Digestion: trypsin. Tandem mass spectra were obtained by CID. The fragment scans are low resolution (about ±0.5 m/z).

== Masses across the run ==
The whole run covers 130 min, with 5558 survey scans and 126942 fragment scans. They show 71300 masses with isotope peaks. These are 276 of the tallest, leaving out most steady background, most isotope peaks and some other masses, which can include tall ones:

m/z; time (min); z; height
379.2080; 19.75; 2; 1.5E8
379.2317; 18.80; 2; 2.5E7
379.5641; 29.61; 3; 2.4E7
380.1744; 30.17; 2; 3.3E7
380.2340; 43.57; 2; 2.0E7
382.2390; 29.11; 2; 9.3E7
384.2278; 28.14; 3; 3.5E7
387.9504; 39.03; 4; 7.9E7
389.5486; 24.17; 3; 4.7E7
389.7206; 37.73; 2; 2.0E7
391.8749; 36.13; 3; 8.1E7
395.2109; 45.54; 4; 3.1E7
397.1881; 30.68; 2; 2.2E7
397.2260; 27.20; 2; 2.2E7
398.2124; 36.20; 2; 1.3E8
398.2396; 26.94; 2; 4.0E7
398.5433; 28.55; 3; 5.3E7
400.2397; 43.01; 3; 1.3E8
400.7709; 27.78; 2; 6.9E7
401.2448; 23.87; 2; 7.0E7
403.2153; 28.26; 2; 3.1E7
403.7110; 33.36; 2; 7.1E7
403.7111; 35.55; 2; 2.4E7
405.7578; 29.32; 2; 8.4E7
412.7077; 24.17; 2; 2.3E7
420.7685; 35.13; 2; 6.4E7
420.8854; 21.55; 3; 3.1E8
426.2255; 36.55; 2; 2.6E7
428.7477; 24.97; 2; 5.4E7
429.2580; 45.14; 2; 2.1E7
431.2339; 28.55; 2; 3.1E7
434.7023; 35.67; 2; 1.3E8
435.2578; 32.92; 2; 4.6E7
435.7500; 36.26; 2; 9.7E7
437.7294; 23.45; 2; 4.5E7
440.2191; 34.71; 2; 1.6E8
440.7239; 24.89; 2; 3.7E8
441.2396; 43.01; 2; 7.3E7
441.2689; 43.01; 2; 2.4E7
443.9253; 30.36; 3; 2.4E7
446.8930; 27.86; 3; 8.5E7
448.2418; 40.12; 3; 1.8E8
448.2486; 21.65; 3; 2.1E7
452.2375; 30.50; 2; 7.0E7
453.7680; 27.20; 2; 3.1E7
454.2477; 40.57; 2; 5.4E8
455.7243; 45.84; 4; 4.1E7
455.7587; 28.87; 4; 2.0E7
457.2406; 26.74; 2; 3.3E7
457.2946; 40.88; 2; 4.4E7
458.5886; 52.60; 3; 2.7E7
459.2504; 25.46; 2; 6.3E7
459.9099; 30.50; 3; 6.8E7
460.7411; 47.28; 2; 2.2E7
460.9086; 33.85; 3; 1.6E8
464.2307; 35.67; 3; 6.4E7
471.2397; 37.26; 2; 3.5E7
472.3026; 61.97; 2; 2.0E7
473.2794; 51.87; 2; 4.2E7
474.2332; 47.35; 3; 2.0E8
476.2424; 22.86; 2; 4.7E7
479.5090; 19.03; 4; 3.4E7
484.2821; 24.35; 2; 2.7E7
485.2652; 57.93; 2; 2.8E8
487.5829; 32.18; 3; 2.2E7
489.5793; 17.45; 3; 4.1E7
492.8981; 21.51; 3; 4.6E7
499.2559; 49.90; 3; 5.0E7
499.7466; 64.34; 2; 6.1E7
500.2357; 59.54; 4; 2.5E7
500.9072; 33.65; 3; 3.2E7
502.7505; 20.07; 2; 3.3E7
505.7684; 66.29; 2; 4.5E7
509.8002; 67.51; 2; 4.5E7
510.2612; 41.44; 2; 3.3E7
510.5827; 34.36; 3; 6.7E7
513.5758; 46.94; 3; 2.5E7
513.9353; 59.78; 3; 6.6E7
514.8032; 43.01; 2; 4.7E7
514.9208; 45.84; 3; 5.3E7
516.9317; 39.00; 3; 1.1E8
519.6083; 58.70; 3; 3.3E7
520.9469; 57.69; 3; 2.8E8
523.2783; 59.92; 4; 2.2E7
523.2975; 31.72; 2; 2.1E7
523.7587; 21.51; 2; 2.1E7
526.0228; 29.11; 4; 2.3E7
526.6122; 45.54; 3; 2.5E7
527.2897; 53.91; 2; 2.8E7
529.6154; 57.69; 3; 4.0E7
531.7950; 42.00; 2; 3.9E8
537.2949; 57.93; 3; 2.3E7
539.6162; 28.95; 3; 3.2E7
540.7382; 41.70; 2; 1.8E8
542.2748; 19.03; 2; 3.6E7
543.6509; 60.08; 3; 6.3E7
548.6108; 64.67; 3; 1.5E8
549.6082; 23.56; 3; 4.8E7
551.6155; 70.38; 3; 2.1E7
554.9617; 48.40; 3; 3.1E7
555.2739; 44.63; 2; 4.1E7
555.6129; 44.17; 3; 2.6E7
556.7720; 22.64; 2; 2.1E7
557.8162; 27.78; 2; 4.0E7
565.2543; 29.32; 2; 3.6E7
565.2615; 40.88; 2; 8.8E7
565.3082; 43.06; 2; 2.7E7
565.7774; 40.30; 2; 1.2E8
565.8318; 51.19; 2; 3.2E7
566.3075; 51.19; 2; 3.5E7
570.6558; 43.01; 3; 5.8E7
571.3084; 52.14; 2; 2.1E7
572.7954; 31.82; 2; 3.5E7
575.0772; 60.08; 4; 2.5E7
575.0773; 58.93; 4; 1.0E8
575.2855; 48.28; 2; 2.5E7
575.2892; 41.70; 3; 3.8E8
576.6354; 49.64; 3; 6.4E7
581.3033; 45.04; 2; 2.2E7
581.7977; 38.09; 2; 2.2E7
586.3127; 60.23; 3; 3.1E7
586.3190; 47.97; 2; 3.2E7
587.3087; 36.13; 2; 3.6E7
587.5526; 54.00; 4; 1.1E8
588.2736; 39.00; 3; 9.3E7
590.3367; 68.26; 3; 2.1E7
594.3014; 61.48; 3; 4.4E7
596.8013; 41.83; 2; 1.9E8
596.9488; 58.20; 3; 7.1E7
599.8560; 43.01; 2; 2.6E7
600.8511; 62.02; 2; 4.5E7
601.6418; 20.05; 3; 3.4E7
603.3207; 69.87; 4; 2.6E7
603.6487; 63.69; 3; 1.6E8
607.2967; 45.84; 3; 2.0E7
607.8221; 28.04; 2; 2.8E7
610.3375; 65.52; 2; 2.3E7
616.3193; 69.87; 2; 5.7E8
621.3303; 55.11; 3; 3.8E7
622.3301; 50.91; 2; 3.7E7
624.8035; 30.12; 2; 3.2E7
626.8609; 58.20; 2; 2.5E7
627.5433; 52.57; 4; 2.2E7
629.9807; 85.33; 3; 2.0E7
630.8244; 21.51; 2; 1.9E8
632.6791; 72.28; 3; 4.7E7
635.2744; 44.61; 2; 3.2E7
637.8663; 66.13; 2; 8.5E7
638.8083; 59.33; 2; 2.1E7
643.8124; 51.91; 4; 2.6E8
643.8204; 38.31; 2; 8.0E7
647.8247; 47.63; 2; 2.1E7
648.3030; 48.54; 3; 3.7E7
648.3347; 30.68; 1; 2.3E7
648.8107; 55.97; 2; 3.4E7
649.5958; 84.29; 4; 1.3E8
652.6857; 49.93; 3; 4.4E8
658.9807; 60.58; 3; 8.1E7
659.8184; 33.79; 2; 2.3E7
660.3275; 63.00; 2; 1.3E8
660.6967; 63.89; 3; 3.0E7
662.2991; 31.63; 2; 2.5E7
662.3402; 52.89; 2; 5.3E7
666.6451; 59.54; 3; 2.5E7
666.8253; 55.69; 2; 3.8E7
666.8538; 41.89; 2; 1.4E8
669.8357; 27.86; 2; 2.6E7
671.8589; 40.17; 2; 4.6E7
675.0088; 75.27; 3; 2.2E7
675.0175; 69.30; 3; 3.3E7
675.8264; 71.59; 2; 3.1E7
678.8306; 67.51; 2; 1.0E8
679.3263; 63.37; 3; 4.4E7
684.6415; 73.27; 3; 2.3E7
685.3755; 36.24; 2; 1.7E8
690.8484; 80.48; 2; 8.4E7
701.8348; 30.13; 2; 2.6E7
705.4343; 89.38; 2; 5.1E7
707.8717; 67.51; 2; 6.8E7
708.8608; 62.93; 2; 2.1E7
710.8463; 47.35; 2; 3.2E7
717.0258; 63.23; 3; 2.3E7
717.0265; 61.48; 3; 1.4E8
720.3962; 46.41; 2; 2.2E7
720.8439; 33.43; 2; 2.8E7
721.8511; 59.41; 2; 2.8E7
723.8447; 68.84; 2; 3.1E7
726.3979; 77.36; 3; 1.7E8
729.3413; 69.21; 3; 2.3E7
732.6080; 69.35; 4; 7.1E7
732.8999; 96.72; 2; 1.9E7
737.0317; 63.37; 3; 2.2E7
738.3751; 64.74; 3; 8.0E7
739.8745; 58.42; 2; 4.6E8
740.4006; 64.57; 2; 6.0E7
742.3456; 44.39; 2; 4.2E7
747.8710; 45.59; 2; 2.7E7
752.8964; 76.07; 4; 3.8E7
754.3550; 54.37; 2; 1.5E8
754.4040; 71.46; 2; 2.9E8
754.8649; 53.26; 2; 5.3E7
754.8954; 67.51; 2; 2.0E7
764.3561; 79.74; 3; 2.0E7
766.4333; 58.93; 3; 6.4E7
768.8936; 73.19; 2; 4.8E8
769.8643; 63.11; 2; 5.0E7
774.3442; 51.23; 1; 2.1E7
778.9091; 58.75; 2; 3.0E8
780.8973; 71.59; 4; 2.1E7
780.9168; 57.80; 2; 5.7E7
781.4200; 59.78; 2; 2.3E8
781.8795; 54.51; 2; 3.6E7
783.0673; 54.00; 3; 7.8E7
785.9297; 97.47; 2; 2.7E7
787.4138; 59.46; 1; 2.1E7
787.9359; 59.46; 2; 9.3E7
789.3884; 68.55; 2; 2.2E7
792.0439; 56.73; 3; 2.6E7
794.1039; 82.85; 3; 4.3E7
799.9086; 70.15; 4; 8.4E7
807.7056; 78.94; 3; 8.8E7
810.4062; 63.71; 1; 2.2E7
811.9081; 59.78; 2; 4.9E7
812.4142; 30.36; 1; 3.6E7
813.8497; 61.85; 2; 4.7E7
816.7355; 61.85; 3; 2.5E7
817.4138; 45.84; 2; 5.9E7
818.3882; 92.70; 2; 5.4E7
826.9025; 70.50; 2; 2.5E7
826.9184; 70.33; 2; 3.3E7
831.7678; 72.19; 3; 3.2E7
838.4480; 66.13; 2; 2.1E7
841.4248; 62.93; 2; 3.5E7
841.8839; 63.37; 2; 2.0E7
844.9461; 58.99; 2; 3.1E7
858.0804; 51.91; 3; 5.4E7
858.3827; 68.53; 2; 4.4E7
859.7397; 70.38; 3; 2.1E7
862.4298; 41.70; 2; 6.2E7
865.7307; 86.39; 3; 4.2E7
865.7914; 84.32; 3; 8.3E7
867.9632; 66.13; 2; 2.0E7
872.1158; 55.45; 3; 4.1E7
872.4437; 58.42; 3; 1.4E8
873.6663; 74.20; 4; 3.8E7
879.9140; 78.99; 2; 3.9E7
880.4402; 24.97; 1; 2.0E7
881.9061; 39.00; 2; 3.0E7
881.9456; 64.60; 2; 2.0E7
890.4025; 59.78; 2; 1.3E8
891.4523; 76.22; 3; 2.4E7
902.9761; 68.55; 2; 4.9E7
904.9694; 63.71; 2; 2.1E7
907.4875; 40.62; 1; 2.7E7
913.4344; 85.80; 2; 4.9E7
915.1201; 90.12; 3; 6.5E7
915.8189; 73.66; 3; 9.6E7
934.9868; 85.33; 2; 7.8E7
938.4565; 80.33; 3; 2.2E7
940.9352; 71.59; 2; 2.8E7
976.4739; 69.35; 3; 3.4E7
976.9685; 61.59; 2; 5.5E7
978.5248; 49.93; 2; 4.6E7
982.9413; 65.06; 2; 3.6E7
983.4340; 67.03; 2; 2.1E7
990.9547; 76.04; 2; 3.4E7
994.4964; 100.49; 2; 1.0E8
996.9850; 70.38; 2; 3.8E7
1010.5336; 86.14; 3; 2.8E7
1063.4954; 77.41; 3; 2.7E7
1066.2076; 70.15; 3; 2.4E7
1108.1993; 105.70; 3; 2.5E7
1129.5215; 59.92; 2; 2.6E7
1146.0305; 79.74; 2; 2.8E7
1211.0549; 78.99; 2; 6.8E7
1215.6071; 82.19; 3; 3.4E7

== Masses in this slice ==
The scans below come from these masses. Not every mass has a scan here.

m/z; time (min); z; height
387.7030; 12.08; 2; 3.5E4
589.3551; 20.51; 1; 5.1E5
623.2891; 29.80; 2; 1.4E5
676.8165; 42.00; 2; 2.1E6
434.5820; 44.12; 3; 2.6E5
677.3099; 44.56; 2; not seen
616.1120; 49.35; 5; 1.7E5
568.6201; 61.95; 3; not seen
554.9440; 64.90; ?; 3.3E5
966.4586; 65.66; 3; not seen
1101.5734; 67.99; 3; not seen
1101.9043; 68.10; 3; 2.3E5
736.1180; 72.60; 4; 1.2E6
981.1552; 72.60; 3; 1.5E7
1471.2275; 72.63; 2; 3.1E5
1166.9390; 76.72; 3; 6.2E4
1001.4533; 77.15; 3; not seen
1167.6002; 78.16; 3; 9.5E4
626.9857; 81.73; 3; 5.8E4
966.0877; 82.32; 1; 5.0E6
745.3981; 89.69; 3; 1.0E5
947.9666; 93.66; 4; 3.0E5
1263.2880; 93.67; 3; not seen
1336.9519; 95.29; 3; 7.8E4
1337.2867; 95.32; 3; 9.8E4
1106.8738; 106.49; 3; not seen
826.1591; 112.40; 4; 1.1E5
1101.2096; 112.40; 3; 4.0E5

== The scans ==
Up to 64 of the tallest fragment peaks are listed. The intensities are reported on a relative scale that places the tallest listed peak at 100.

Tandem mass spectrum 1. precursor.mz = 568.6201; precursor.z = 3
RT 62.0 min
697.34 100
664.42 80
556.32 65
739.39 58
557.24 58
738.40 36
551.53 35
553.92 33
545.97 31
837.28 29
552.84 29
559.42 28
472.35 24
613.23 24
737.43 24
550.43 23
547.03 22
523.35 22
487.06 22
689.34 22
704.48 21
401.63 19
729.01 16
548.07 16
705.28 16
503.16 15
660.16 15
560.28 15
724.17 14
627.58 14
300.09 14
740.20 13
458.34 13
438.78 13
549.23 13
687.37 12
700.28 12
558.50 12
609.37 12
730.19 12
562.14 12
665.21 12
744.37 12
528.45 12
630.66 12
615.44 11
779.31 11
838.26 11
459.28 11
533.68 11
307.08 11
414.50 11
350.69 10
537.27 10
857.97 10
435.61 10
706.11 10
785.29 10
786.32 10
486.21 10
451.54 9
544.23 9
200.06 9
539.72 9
Labelled peaks: 545.97 (b9++) | 613.23 (y5 or b5-NH3) | 660.16 (y11++) | 724.17 (y12++) | 438.78 (b7++) | 700.28 (y6)
Putative peptide: WAQEDFVQSPELVR [strong]

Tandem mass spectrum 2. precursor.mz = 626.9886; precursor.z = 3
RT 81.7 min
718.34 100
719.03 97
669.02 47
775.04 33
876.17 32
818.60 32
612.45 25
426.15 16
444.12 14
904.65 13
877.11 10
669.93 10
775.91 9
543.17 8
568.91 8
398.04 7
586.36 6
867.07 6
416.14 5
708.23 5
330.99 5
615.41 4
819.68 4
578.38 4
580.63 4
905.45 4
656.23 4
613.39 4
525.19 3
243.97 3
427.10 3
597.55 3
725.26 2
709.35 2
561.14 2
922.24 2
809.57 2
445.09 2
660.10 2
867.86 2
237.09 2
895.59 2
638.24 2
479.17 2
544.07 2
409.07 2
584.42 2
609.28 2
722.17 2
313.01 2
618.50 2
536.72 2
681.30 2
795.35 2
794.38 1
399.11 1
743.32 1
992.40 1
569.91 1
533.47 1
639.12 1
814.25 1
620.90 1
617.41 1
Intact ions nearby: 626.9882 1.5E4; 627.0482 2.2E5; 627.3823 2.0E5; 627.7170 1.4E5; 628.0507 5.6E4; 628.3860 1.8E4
Labelled peaks: 586.36 (b10++) | 867.07 (b15++) | 561.14 (y5) | 660.10 (b11++) | 479.17 (b8++)
Putative peptide: HGYPLILYDVFPDVCK [weak]

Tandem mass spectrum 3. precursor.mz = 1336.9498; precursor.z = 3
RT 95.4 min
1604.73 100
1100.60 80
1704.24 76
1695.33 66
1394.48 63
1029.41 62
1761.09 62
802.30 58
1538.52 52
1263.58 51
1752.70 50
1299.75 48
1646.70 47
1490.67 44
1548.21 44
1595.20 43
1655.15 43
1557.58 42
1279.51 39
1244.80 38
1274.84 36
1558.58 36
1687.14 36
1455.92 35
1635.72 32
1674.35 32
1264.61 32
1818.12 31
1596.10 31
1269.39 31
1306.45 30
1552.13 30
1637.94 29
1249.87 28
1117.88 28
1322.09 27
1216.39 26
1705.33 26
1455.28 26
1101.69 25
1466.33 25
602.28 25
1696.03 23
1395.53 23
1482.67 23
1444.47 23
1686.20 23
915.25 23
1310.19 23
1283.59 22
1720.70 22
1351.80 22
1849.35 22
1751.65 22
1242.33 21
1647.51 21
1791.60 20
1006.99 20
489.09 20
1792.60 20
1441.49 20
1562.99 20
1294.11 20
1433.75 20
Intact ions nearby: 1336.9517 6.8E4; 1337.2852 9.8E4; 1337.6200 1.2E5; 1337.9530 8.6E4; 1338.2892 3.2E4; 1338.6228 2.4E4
Labelled peaks: 1100.60 (y10) | 1704.24 (b28++) | 1695.33 (b28-H2O++) | 1394.48 (y12) | 1029.41 (y9) | 1761.09 (b29++) | 802.30 (y7) | 1538.52 (b25-H2O++) | 1263.58 (y11) | 1490.67 (b24++) | 1595.20 (b26-H2O++) | 1655.15 (b27++) | 1557.58 (y13) | 1558.58 (y13 M+1) | 1264.61 (y11 M+1) | 1818.12 (b30++) | 1455.28 (b23++) | 1101.69 (y10 M+1) | 602.28 (y5) | 1395.53 (y12 M+1) | 915.25 (y8) | 1283.59 (y21++) | 1720.70 (y14) | 1751.65 (b29-H2O++) | 489.09 (y4)
Putative peptide: SPKPEEWTMENNPSYTYYAYYMYANITVLNSLR [strong]

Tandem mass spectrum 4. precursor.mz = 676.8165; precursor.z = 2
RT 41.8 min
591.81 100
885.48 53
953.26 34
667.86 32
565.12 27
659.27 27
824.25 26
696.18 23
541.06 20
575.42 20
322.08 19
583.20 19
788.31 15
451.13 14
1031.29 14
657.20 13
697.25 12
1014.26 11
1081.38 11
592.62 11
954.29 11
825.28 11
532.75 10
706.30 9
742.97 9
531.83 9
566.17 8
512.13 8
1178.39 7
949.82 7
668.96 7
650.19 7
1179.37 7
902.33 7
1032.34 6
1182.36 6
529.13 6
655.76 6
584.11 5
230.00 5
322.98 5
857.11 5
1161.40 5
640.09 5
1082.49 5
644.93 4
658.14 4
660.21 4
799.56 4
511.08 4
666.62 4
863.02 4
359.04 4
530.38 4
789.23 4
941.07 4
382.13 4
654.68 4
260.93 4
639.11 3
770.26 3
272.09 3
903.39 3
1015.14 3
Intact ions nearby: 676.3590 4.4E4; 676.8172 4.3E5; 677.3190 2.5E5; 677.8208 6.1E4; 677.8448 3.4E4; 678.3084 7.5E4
Labelled peaks: 591.81 (y9++) | 953.26 (y7) | 667.86 (precursor-H2O++) | 565.12 (y4) | 824.25 (y6) | 696.18 (y5) | 541.06 (y8++) | 322.08 (y2) | 788.31 (b7) | 451.13 (y3) | 1031.29 (b9) | 657.20 (b6) | 697.25 (y5 M+1) | 1014.26 (b9-NH3) | 1081.38 (y8) | 954.29 (y7 M+1) | 825.28 (y6 M+1) | 566.17 (y4 M+1) | 512.13 (b5-NH3) | 1178.39 (b10) | 1179.37 (b10 M+1) | 902.33 (b8) | 1032.34 (b9 M+1) | 1182.36 (y9) | 529.13 (b5) | 1161.40 (b10-NH3) | 640.09 (b6-NH3) | 1082.49 (y8 M+1) | 658.14 (b6 M+1) | 511.08 (b5-H2O) | 789.23 (b7 M+1) | 382.13 (b4-H2O) | 770.26 (b7-H2O) | 272.09 (b3) | 903.39 (b8 M+1) | 1015.14 (b9-NH3 M+1)
Putative peptide: GITQEQMNEFR [very strong]

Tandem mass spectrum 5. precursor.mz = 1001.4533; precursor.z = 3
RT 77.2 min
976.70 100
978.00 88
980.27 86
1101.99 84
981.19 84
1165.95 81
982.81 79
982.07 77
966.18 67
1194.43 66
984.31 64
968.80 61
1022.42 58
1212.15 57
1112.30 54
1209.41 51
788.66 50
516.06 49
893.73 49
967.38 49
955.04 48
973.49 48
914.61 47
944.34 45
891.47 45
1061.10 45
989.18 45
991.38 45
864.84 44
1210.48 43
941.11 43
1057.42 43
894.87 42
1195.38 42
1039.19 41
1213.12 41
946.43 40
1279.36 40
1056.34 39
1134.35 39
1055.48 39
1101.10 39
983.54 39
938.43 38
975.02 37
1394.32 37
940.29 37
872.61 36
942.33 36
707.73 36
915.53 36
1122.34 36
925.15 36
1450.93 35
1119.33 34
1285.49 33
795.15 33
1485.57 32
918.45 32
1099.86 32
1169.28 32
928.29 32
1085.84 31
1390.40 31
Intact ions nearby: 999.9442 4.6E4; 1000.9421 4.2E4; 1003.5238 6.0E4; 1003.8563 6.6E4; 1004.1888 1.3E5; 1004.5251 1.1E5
Labelled peaks: none
Putative peptide: none found

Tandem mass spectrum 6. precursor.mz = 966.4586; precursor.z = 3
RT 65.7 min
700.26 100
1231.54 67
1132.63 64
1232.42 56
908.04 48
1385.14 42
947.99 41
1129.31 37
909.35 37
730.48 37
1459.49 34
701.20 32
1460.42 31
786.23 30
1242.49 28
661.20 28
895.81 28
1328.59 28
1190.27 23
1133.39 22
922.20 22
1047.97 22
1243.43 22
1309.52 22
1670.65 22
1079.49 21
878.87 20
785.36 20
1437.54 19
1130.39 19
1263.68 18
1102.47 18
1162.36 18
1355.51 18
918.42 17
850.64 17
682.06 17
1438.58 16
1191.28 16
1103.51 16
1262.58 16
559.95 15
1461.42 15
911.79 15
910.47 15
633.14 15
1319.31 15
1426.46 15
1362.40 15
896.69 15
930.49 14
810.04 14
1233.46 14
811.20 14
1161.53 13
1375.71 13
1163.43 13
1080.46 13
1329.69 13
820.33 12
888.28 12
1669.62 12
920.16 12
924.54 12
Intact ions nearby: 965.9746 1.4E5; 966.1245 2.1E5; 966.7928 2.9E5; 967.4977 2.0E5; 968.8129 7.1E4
Labelled peaks: 1132.63 (y19++) | 908.04 (b23+++) | 909.35 (y15++) | 730.48 (y12++) | 1459.49 (y12) | 1460.42 (y12 M+1) | 661.20 (y5) | 1190.27 (y20++) | 1047.97 (y17++) | 1309.52 (b11) | 1079.49 (b9) | 785.36 (b7-H2O or y13-H2O++) | 1437.54 (b12) | 1263.68 (y21++) | 1438.58 (b12 M+1) | 559.95 (y9++) | 633.14 (b5) | 1362.40 (y11) | 1375.71 (y23-H2O++) | 1080.46 (b9 M+1) | 888.28 (y7)
Putative peptide: KLEFDGLYITEQPEDDDVKGQWDR at M+1 [strong]

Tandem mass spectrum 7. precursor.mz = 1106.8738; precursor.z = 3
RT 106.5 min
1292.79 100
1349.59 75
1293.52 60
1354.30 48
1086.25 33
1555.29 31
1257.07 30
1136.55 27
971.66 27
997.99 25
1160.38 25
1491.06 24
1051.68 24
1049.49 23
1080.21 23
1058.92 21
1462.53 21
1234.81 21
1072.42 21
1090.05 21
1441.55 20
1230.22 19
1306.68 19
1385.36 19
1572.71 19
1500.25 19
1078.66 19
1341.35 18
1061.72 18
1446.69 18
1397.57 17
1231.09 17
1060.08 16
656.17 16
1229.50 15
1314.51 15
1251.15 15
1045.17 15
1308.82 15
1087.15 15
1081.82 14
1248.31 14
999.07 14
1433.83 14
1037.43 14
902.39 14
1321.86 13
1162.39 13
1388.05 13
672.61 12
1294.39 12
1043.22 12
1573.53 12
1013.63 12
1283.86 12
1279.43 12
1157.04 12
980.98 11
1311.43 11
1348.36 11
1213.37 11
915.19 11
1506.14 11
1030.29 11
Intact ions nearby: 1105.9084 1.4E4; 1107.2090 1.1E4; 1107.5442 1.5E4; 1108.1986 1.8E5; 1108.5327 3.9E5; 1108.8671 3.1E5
Labelled peaks: 1292.79 (y22++) | 1349.59 (y23++) | 1257.07 (y21++) | 971.66 (y16++) | 1078.66 (y18++) | 902.39 (y7 or b17-H2O++) | 1321.86 (b24++) | 1162.39 (b11)
Putative peptide: TAFDDAIAELDTLNEDSYKDSTLIM(ox)QLLR at M+1 [very weak]

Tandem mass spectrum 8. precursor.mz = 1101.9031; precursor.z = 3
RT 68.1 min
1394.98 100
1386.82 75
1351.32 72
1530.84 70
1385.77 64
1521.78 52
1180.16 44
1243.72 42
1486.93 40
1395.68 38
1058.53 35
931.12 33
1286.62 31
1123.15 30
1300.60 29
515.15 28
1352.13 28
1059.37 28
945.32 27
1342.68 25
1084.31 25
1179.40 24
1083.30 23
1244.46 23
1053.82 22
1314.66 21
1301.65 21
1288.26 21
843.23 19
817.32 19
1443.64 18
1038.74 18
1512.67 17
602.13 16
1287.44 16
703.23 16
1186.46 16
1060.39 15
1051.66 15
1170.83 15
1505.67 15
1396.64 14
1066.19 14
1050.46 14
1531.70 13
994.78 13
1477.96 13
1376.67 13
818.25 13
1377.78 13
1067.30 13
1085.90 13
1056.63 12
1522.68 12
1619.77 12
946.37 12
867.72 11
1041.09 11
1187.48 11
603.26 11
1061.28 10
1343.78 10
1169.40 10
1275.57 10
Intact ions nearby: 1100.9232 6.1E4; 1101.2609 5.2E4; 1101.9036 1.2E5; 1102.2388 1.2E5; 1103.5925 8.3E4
Labelled peaks: 1394.98 (b24++) | 1351.32 (b23++) | 1385.77 (b24-H2O++) | 1243.72 (b21++) | 1486.93 (b26++) | 1058.53 (y10) | 931.12 (b16++) | 1123.15 (b19++) | 1300.60 (b22++) | 515.15 (y5) | 1059.37 (y10 M+1) | 945.32 (y9) | 1179.40 (b20++) | 1314.66 (y12) | 843.23 (y15++) | 817.32 (y8) | 1443.64 (y25++ or b25++) | 602.13 (y6) | 703.23 (y7) | 1186.46 (y11) | 1505.67 (b13) | 994.78 (b17++) | 946.37 (y9 M+1) | 1187.48 (y11 M+1) | 1169.40 (y11-NH3)
Putative peptide: LDSTQLQQLHNQVLLEQQQLQNTSPSSPK at M+1 [strong]

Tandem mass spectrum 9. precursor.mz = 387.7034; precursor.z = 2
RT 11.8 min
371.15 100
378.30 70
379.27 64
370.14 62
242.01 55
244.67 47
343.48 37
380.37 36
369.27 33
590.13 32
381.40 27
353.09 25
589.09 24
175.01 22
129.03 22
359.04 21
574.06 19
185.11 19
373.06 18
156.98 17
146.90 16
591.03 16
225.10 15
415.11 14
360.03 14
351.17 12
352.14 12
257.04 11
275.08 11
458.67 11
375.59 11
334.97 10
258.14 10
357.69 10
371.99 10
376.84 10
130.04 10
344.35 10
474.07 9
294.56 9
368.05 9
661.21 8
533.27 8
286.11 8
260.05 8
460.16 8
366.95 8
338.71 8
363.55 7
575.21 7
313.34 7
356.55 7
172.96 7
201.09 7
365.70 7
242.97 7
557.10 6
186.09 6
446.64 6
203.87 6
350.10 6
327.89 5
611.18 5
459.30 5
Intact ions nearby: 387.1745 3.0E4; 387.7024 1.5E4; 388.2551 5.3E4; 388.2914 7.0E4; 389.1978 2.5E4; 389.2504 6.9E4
Labelled peaks: 378.30 (precursor-H2O++) | 129.03 (y1-H2O) | 359.04 (b4) | 574.06 (y6) | 146.90 (y1) | 460.16 (b5) | 575.21 (y6 M+1) | 172.96 (a2)
Putative peptide: EAGTTPAK [moderate]

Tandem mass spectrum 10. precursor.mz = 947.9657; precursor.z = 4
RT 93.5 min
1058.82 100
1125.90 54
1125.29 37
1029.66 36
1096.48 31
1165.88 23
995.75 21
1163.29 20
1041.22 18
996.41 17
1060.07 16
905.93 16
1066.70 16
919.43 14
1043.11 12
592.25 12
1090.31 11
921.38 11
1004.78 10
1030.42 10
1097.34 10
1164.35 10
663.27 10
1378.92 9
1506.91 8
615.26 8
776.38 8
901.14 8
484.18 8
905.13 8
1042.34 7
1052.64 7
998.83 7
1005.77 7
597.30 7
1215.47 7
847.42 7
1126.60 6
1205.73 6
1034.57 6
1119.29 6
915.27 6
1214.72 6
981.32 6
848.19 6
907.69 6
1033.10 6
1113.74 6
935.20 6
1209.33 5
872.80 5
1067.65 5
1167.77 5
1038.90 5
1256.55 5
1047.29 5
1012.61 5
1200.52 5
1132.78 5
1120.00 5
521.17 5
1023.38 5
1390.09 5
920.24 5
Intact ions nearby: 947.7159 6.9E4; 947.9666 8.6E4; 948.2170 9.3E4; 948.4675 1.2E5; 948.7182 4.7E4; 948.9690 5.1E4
Labelled peaks: 1125.29 (y29+++) | 1029.66 (y26+++) | 1096.48 (y28+++) | 1165.88 (b31+++) | 1163.29 (y30+++) | 919.43 (y23+++) | 592.25 (y5) | 663.27 (y6) | 1506.91 (b26++) | 615.26 (b6) | 776.38 (y7) | 484.18 (b5-H2O) | 597.30 (b6-H2O) | 847.42 (y8) | 1126.60 (y19++) | 521.17 (y4)
Putative peptide: GLMISLSTDDPMQFHFTKEPLMEEYAIAAQVFK at M+1 [moderate]; else GLMISLSTDDPMQ(deam)FHFTKEPLMEEYAIAAQVFK [very weak]

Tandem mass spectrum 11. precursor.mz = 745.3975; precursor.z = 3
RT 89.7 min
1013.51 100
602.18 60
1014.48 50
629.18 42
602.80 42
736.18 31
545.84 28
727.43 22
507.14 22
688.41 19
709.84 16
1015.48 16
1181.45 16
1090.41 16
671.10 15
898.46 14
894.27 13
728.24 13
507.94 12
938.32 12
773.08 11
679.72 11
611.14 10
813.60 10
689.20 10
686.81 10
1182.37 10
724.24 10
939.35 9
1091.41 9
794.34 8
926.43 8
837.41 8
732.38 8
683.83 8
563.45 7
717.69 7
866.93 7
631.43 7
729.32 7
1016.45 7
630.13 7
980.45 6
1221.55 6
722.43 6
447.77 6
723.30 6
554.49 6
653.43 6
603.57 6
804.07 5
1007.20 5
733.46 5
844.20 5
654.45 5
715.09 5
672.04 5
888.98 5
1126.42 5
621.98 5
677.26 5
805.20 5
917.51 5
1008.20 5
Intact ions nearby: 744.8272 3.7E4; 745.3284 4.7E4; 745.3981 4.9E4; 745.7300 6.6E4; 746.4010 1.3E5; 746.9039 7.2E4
Labelled peaks: 1013.51 (y10) | 602.18 (b12-H2O++) | 1014.48 (y10 M+1) | 545.84 (b11-H2O++) | 671.10 (y13++) | 898.46 (y9-H2O) | 894.27 (b9) | 724.24 (b7) | 1221.55 (b12)
Putative peptide: MSFSN(deam)GVAVLTIPDVQISLGGK [weak]

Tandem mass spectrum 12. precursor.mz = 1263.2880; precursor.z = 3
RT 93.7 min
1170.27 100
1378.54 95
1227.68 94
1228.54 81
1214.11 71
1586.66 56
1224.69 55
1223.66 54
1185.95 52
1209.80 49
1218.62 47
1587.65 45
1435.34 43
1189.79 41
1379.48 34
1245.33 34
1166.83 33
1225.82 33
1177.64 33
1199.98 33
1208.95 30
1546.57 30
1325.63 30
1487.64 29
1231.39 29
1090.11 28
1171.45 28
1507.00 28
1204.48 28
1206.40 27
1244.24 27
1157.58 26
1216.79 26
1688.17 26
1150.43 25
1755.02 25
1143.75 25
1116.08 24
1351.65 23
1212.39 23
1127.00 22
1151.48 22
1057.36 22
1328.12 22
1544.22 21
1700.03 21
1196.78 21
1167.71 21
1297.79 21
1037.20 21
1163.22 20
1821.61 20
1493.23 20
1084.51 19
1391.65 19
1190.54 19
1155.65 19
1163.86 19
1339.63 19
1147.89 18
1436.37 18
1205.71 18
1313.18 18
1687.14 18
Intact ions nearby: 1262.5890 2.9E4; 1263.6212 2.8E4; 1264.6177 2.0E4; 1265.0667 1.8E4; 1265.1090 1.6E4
Labelled peaks: 1378.54 (y23++) | 1199.98 (y20++) | 1090.11 (b19++ or b29+++) | 1507.00 (b26++) | 1544.22 (y26++) | 1163.22 (y30+++) | 1821.61 (b32++) | 1493.23 (y25++)
Putative peptide: GLMISLSTDDPMQFHFTKEPLMEEYAIAAQVFK [strong]

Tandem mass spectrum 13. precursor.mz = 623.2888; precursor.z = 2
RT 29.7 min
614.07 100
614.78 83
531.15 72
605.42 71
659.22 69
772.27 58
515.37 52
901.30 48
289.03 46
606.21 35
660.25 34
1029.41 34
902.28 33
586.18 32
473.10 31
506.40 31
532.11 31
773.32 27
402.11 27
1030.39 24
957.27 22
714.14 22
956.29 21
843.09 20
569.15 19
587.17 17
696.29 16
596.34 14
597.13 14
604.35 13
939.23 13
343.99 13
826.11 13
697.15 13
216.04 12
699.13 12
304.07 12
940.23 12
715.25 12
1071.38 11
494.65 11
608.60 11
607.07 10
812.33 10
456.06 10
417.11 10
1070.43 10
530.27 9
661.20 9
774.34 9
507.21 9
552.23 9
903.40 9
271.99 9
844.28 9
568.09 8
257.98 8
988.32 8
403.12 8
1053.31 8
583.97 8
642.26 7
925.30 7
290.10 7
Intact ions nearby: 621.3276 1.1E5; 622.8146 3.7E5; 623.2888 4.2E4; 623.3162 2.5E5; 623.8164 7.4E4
Labelled peaks: 614.07 (precursor-H2O++) | 531.15 (y4) | 289.03 (y2) | 660.25 (y5) | 586.18 (b6) | 532.11 (y4 M+1) | 402.11 (y3) | 957.27 (b9) | 569.15 (b6-NH3) | 939.23 (b9-H2O) | 826.11 (b8-H2O) | 1071.38 (y9 or b10) | 661.20 (y5 M+1) | 271.99 (y2-NH3) | 568.09 (b6-H2O) | 403.12 (y3 M+1) | 642.26 (y5-H2O)
Putative peptide: SSGQPEEELNR [very strong]

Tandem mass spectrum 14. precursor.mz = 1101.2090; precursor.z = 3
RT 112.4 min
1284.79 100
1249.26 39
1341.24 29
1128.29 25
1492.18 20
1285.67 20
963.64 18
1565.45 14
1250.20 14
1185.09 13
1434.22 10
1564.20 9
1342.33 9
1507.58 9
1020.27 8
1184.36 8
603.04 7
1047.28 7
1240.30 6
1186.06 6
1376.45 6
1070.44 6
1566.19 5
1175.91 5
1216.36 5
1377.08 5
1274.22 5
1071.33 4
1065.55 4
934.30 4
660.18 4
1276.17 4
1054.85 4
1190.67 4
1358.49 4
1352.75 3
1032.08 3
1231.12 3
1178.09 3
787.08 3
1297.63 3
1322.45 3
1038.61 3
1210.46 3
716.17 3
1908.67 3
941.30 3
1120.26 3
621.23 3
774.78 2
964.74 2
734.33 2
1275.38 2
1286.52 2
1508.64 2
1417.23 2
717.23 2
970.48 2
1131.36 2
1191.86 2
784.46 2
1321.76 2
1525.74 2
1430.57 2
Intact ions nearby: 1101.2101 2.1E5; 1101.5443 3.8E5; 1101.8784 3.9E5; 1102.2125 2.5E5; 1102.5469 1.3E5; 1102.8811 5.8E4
Labelled peaks: 1284.79 (y22++) | 1249.26 (y21++) | 1341.24 (y23++) | 1128.29 (y19++) | 1492.18 (y26++) | 963.64 (y16++) | 1565.45 (y27++) | 1185.09 (y20++) | 1434.22 (y25++) | 1564.20 (b28++) | 1507.58 (b27++) | 1020.27 (y17++) | 934.30 (b9) | 621.23 (b6) | 734.33 (b7) | 970.48 (y8-NH3) | 1321.76 (b24++)
Putative peptide: TAFDDAIAELDTLNEDSYKDSTLIMQLLR [very strong]

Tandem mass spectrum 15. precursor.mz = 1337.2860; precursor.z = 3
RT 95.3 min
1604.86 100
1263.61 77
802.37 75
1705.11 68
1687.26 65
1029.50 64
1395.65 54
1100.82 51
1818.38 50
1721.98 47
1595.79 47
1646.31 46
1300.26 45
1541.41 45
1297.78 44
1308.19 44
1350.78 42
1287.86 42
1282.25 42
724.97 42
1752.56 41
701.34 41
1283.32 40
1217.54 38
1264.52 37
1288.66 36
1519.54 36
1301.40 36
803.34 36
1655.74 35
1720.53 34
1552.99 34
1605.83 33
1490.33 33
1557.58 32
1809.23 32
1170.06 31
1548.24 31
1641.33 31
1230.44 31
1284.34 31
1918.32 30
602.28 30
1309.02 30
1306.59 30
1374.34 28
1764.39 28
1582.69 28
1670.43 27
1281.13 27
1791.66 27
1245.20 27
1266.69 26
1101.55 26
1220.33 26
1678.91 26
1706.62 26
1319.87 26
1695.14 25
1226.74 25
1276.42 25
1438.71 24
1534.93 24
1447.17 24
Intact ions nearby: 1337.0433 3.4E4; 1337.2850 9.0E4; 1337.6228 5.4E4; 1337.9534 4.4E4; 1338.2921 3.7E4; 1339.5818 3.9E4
Labelled peaks: 1604.86 (b26++) | 1263.61 (y11) | 802.37 (y7) | 1705.11 (b28++) | 1029.50 (y9) | 1818.38 (b30++) | 1308.19 (y32+++ or b21++) | 701.34 (y6) | 1264.52 (y11 M+1) | 803.34 (y7 M+1) | 1557.58 (y13) | 1548.24 (b25++) | 1918.32 (b32++) | 602.28 (y5) | 1374.34 (b22++) | 1791.66 (b15) | 1226.74 (b20++ or y20-NH3++)
Putative peptide: SPKPEEWTMENN(deam)PSYTYYAYYMYANITVLNSLR [very weak]; else SPKPEEWTMEN(deam)NPSYTYYAYYMYANITVLNSLR [very weak]; else SPKPEEWTMENNPSYTYYAYYMYAN(deam)ITVLNSLR [very weak]; else SPKPEEWTMENNPSYTYYAYYMYANITVLNSLR at M+1 [very weak]

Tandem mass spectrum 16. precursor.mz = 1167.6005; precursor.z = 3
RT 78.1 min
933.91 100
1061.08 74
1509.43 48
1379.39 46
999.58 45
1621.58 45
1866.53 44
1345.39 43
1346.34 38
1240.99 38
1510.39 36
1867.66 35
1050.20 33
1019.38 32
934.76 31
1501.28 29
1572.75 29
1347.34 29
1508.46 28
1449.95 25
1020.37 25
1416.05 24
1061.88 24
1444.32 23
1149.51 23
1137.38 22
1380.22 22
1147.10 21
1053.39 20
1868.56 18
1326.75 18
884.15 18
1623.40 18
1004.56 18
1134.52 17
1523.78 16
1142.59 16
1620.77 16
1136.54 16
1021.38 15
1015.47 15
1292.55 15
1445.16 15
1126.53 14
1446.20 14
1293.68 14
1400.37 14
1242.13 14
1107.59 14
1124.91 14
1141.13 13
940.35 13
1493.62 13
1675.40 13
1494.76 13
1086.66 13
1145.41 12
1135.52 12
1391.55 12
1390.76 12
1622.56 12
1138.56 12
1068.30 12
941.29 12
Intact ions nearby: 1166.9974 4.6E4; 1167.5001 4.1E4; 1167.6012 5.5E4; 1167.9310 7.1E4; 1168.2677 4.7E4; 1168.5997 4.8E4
Labelled peaks: 933.91 (b25+++) | 1061.08 (b18++) | 1240.99 (b22++) | 1019.38 (y9) | 1501.28 (y27++) | 1020.37 (y9 M+1) | 1444.32 (y26++) | 884.15 (b15++) | 1004.56 (b17++ or b27+++) | 1134.52 (y10) | 1292.55 (y12) | 1293.68 (y12 M+1) | 940.35 (b16++) | 1135.52 (y10 M+1) | 1390.76 (b25-H2O++)
Putative peptide: SFQHLLQTLNRPDSELQLSTGN(deam)GLFVNNDLK at M+1 [moderate]

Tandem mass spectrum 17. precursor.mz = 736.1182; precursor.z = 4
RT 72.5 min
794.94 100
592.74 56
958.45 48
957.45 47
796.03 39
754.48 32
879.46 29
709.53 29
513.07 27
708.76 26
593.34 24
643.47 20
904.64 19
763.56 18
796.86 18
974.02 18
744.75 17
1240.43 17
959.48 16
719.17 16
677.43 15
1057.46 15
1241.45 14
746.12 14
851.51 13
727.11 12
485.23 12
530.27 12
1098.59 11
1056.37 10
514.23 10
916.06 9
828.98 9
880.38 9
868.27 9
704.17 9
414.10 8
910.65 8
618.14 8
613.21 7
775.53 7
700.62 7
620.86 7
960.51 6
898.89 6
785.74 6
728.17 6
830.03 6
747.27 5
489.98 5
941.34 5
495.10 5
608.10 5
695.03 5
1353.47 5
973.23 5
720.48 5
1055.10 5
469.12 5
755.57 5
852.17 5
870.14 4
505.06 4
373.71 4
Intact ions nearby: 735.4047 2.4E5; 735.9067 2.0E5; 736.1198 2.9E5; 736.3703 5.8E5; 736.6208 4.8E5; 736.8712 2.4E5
Labelled peaks: 794.94 (y16++) | 592.74 (y12++) | 754.48 (b13-H2O++) | 879.46 (b15++) | 708.76 (y14++) | 643.47 (y13++) | 763.56 (b13++) | 744.75 (y15++) | 1240.43 (b10) | 677.43 (b11++) | 1241.45 (b10 M+1) | 851.51 (y17++) | 1098.59 (y21++) | 916.06 (y18++) | 828.98 (b14++) | 910.65 (y25+++) | 775.53 (y22+++) | 898.89 (b16-H2O++) | 1353.47 (b11) | 1055.10 (y20++)
Putative peptide: IVEYLQSYDEITAMTGDGVNDAPALKK [very strong]

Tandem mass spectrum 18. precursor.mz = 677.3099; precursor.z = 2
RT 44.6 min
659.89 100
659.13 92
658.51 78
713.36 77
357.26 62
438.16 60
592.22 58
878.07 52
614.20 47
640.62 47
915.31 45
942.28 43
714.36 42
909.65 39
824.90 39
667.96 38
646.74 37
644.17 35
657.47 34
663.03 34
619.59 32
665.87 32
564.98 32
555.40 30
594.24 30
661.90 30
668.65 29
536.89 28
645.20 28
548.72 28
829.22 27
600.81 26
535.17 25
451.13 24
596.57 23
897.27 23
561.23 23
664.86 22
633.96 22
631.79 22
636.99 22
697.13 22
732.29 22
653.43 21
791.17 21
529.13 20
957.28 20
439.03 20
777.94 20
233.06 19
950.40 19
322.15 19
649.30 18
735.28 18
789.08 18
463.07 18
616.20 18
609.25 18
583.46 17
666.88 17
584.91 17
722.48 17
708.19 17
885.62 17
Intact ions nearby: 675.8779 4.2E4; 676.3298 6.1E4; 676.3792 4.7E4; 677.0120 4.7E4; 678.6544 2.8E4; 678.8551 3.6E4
Labelled peaks: 592.22 (y9++) | 667.96 (precursor-H2O++) | 657.47 (b6) | 451.13 (y3) | 697.13 (y5) | 529.13 (b5) | 322.15 (y2)
Putative peptide: GITQEQMN(deam)EFR [weak]; else GITQEQ(deam)MNEFR [very weak]
Same sequence; the site is what is uncertain.

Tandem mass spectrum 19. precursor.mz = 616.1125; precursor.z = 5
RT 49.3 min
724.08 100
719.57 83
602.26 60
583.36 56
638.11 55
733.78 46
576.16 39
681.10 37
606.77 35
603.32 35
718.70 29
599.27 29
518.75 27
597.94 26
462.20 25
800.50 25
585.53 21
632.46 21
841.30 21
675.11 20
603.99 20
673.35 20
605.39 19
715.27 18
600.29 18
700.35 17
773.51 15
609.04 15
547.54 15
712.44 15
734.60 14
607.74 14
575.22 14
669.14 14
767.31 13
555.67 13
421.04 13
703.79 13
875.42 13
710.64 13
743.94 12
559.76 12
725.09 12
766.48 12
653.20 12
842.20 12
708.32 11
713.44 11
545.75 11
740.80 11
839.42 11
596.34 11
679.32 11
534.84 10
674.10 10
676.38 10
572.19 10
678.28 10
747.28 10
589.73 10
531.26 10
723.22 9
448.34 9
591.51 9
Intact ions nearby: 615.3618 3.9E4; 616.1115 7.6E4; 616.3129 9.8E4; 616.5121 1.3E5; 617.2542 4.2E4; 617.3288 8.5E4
Labelled peaks: 583.36 (b10++) | 638.11 (y18+++) | 681.10 (y19+++) | 841.30 (y8) | 842.20 (y8 M+1) | 839.42 (b15++)
Putative peptide: ALSDHHVYLEGTLLKPNM(ox)VTPGHACTQK [moderate]; else ALSDHHVYLEGTLLKPNMVTP(ox)GHACTQK [very weak]; else ALSDHHVYLEGTLLKP(ox)NMVTPGHACTQK [very weak]
Same sequence; the site is what is uncertain.

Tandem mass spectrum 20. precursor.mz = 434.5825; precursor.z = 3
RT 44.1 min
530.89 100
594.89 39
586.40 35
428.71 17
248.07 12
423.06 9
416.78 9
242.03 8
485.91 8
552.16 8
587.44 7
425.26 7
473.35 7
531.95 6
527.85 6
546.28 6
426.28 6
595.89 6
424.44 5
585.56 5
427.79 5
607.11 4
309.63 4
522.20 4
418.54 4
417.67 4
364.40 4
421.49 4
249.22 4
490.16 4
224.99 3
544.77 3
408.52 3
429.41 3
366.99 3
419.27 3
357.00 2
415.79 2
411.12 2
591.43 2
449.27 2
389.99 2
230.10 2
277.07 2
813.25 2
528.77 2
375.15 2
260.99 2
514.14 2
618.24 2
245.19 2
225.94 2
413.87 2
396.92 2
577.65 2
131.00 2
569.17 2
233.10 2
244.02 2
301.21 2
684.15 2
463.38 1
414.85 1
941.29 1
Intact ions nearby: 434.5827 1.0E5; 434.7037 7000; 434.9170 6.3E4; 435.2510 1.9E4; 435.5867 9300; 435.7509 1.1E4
Labelled peaks: 530.89 (y9++) | 594.89 (y10++) | 428.71 (precursor-H2O+++) | 248.07 (y2) | 416.78 (y7++) | 242.03 (b2) | 527.85 (b9++) | 490.16 (y4) | 230.10 (y2-H2O)
Putative peptide: LQDLVDKLQ(deam)TK [very strong]

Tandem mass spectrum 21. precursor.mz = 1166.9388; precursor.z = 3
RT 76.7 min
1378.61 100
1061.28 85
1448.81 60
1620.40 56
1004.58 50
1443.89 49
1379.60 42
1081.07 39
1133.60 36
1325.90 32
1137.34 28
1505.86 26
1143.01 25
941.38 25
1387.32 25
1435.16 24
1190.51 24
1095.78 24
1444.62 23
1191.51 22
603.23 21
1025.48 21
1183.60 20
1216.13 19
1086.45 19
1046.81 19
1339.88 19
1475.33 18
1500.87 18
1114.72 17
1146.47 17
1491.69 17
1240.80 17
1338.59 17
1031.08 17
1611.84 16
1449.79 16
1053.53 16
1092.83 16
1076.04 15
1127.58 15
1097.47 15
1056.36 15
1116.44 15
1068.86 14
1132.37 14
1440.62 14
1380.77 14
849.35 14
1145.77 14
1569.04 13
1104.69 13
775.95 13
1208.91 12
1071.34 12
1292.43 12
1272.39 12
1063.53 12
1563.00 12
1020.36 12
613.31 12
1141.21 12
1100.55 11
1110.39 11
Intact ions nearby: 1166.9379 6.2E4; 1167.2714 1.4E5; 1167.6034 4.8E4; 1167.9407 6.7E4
Labelled peaks: 1378.61 (y13) | 1061.28 (b18++) | 1448.81 (b26++) | 1620.40 (b29++) | 1004.58 (b17++) | 1443.89 (y26++) | 1379.60 (y13 M+1) | 1081.07 (y20++) | 1133.60 (y10) | 1325.90 (b24++) | 1505.86 (b27++) | 1387.32 (y25++) | 1190.51 (y11) | 1191.51 (y11 M+1) | 603.23 (y5) | 1183.60 (b21++) | 1216.13 (y22++) | 1491.69 (y14) | 1240.80 (b22++) | 1338.59 (b11) | 1116.44 (y10-NH3) | 849.35 (y7) | 1569.04 (y28++) | 1104.69 (b19++) | 775.95 (b13++) | 1563.00 (b28++) | 613.31 (b5)
Putative peptide: SFQHLLQTLNRPDSELQLSTGNGLFVNNDLK [very strong]

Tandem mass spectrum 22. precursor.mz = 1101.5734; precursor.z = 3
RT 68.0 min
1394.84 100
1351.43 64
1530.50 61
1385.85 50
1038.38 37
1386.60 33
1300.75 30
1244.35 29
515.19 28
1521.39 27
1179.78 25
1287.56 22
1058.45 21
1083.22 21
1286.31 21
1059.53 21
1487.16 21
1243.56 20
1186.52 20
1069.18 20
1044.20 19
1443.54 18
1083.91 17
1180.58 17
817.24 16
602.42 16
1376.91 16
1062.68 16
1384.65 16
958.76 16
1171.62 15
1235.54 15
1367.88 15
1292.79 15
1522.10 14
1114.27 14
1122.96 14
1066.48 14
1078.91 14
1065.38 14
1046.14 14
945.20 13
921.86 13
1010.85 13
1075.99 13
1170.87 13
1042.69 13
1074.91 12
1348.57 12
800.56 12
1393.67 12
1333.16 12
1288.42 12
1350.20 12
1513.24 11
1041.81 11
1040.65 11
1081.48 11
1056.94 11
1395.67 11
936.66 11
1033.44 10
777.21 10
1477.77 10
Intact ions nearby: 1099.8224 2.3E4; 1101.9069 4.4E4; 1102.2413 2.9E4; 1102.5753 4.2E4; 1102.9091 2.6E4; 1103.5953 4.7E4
Labelled peaks: 1394.84 (b24++) | 1351.43 (b23++) | 1530.50 (b27++) | 1385.85 (b24-H2O++) | 1300.75 (b22++) | 515.19 (y5) | 1521.39 (b27-H2O++) | 1179.78 (b20++) | 1058.45 (y10) | 1487.16 (b26++) | 1243.56 (b21++) | 1186.52 (y11) | 1443.54 (b25++ or y25++) | 817.24 (y8) | 602.42 (y6) | 1122.96 (b19++) | 945.20 (y9) | 1477.77 (b26-H2O++ or a13)
Putative peptide: LDSTQLQQLHNQVLLEQQQLQNTSPSSPK [strong]

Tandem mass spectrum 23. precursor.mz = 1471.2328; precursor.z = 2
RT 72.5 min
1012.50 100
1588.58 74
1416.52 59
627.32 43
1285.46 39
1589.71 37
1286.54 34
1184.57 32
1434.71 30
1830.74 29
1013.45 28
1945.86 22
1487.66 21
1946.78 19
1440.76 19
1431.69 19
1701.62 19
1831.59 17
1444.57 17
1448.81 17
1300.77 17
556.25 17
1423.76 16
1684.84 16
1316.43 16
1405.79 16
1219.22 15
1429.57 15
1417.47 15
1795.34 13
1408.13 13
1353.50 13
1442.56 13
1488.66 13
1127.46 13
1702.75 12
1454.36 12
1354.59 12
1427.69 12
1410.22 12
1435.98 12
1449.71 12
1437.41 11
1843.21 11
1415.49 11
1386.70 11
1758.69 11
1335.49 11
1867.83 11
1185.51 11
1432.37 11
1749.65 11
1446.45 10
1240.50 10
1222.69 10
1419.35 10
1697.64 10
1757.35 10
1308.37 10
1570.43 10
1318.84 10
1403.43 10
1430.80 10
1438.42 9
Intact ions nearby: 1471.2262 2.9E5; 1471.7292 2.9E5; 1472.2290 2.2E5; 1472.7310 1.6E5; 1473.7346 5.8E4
Labelled peaks: 1012.50 (y10) | 1588.58 (y16) | 1416.52 (y14) | 627.32 (y6) | 1285.46 (y13) | 1589.71 (y16 M+1) | 1286.54 (y13 M+1) | 1184.57 (y12) | 1830.74 (y18) | 1013.45 (y10 M+1) | 1945.86 (y19) | 1487.66 (y15) | 1946.78 (y19 M+1) | 1701.62 (y17) | 1831.59 (y18 M+1) | 1300.77 (y24++) | 556.25 (y5) | 1219.22 (y23++) | 1417.47 (y14 M+1) | 1353.50 (b11) | 1488.66 (y15 M+1) | 1127.46 (y11) | 1702.75 (y17 M+1) | 1454.36 (b12) | 1354.59 (b11 M+1) | 1437.41 (b12-NH3) | 1335.49 (b11-H2O) | 1185.51 (y12 M+1) | 1240.50 (b10) | 1438.42 (b12-NH3 M+1)
Putative peptide: IVEYLQSYDEITAMTGDGVNDAPALKK [very strong]

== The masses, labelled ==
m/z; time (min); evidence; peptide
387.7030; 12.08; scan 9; EAGTTPAK (uncertain)
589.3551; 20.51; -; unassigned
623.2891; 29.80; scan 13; SSGQPEEELNR
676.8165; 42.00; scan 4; GITQEQMNEFR
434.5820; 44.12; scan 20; LQDLVDKLQ(deam)TK
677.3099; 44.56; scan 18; GITQEQMN(deam)EFR (only a guess)
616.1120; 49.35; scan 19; ALSDHHVYLEGTLLKPNM(ox)VTPGHACTQK (uncertain)
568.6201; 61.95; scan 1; WAQEDFVQSPELVR
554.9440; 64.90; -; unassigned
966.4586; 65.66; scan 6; KLEFDGLYITEQPEDDDVKGQWDR at M+1
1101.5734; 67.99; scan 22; LDSTQLQQLHNQVLLEQQQLQNTSPSSPK
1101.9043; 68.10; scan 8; LDSTQLQQLHNQVLLEQQQLQNTSPSSPK at M+1
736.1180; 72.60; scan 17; IVEYLQSYDEITAMTGDGVNDAPALKK
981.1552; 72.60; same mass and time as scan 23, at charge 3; IVEYLQSYDEITAMTGDGVNDAPALKK
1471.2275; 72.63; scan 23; IVEYLQSYDEITAMTGDGVNDAPALKK
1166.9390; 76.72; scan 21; SFQHLLQTLNRPDSELQLSTGNGLFVNNDLK
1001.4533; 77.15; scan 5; unassigned
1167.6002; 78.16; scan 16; SFQHLLQTLNRPDSELQLSTGN(deam)GLFVNNDLK at M+1 (uncertain)
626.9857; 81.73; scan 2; HGYPLILYDVFPDVCK (only a guess)
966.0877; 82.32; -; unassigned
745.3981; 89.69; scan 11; MSFSN(deam)GVAVLTIPDVQISLGGK (uncertain)
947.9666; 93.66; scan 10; GLMISLSTDDPMQFHFTKEPLMEEYAIAAQVFK at M+1 (modification uncertain)
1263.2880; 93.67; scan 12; GLMISLSTDDPMQFHFTKEPLMEEYAIAAQVFK
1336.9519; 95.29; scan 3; SPKPEEWTMENNPSYTYYAYYMYANITVLNSLR
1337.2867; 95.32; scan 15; SPKPEEWTMENN(deam)PSYTYYAYYMYANITVLNSLR (only a guess)
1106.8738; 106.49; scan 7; TAFDDAIAELDTLNEDSYKDSTLIM(ox)QLLR at M+1 (only a guess)
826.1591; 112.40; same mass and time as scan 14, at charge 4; TAFDDAIAELDTLNEDSYKDSTLIMQLLR
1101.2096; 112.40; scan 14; TAFDDAIAELDTLNEDSYKDSTLIMQLLR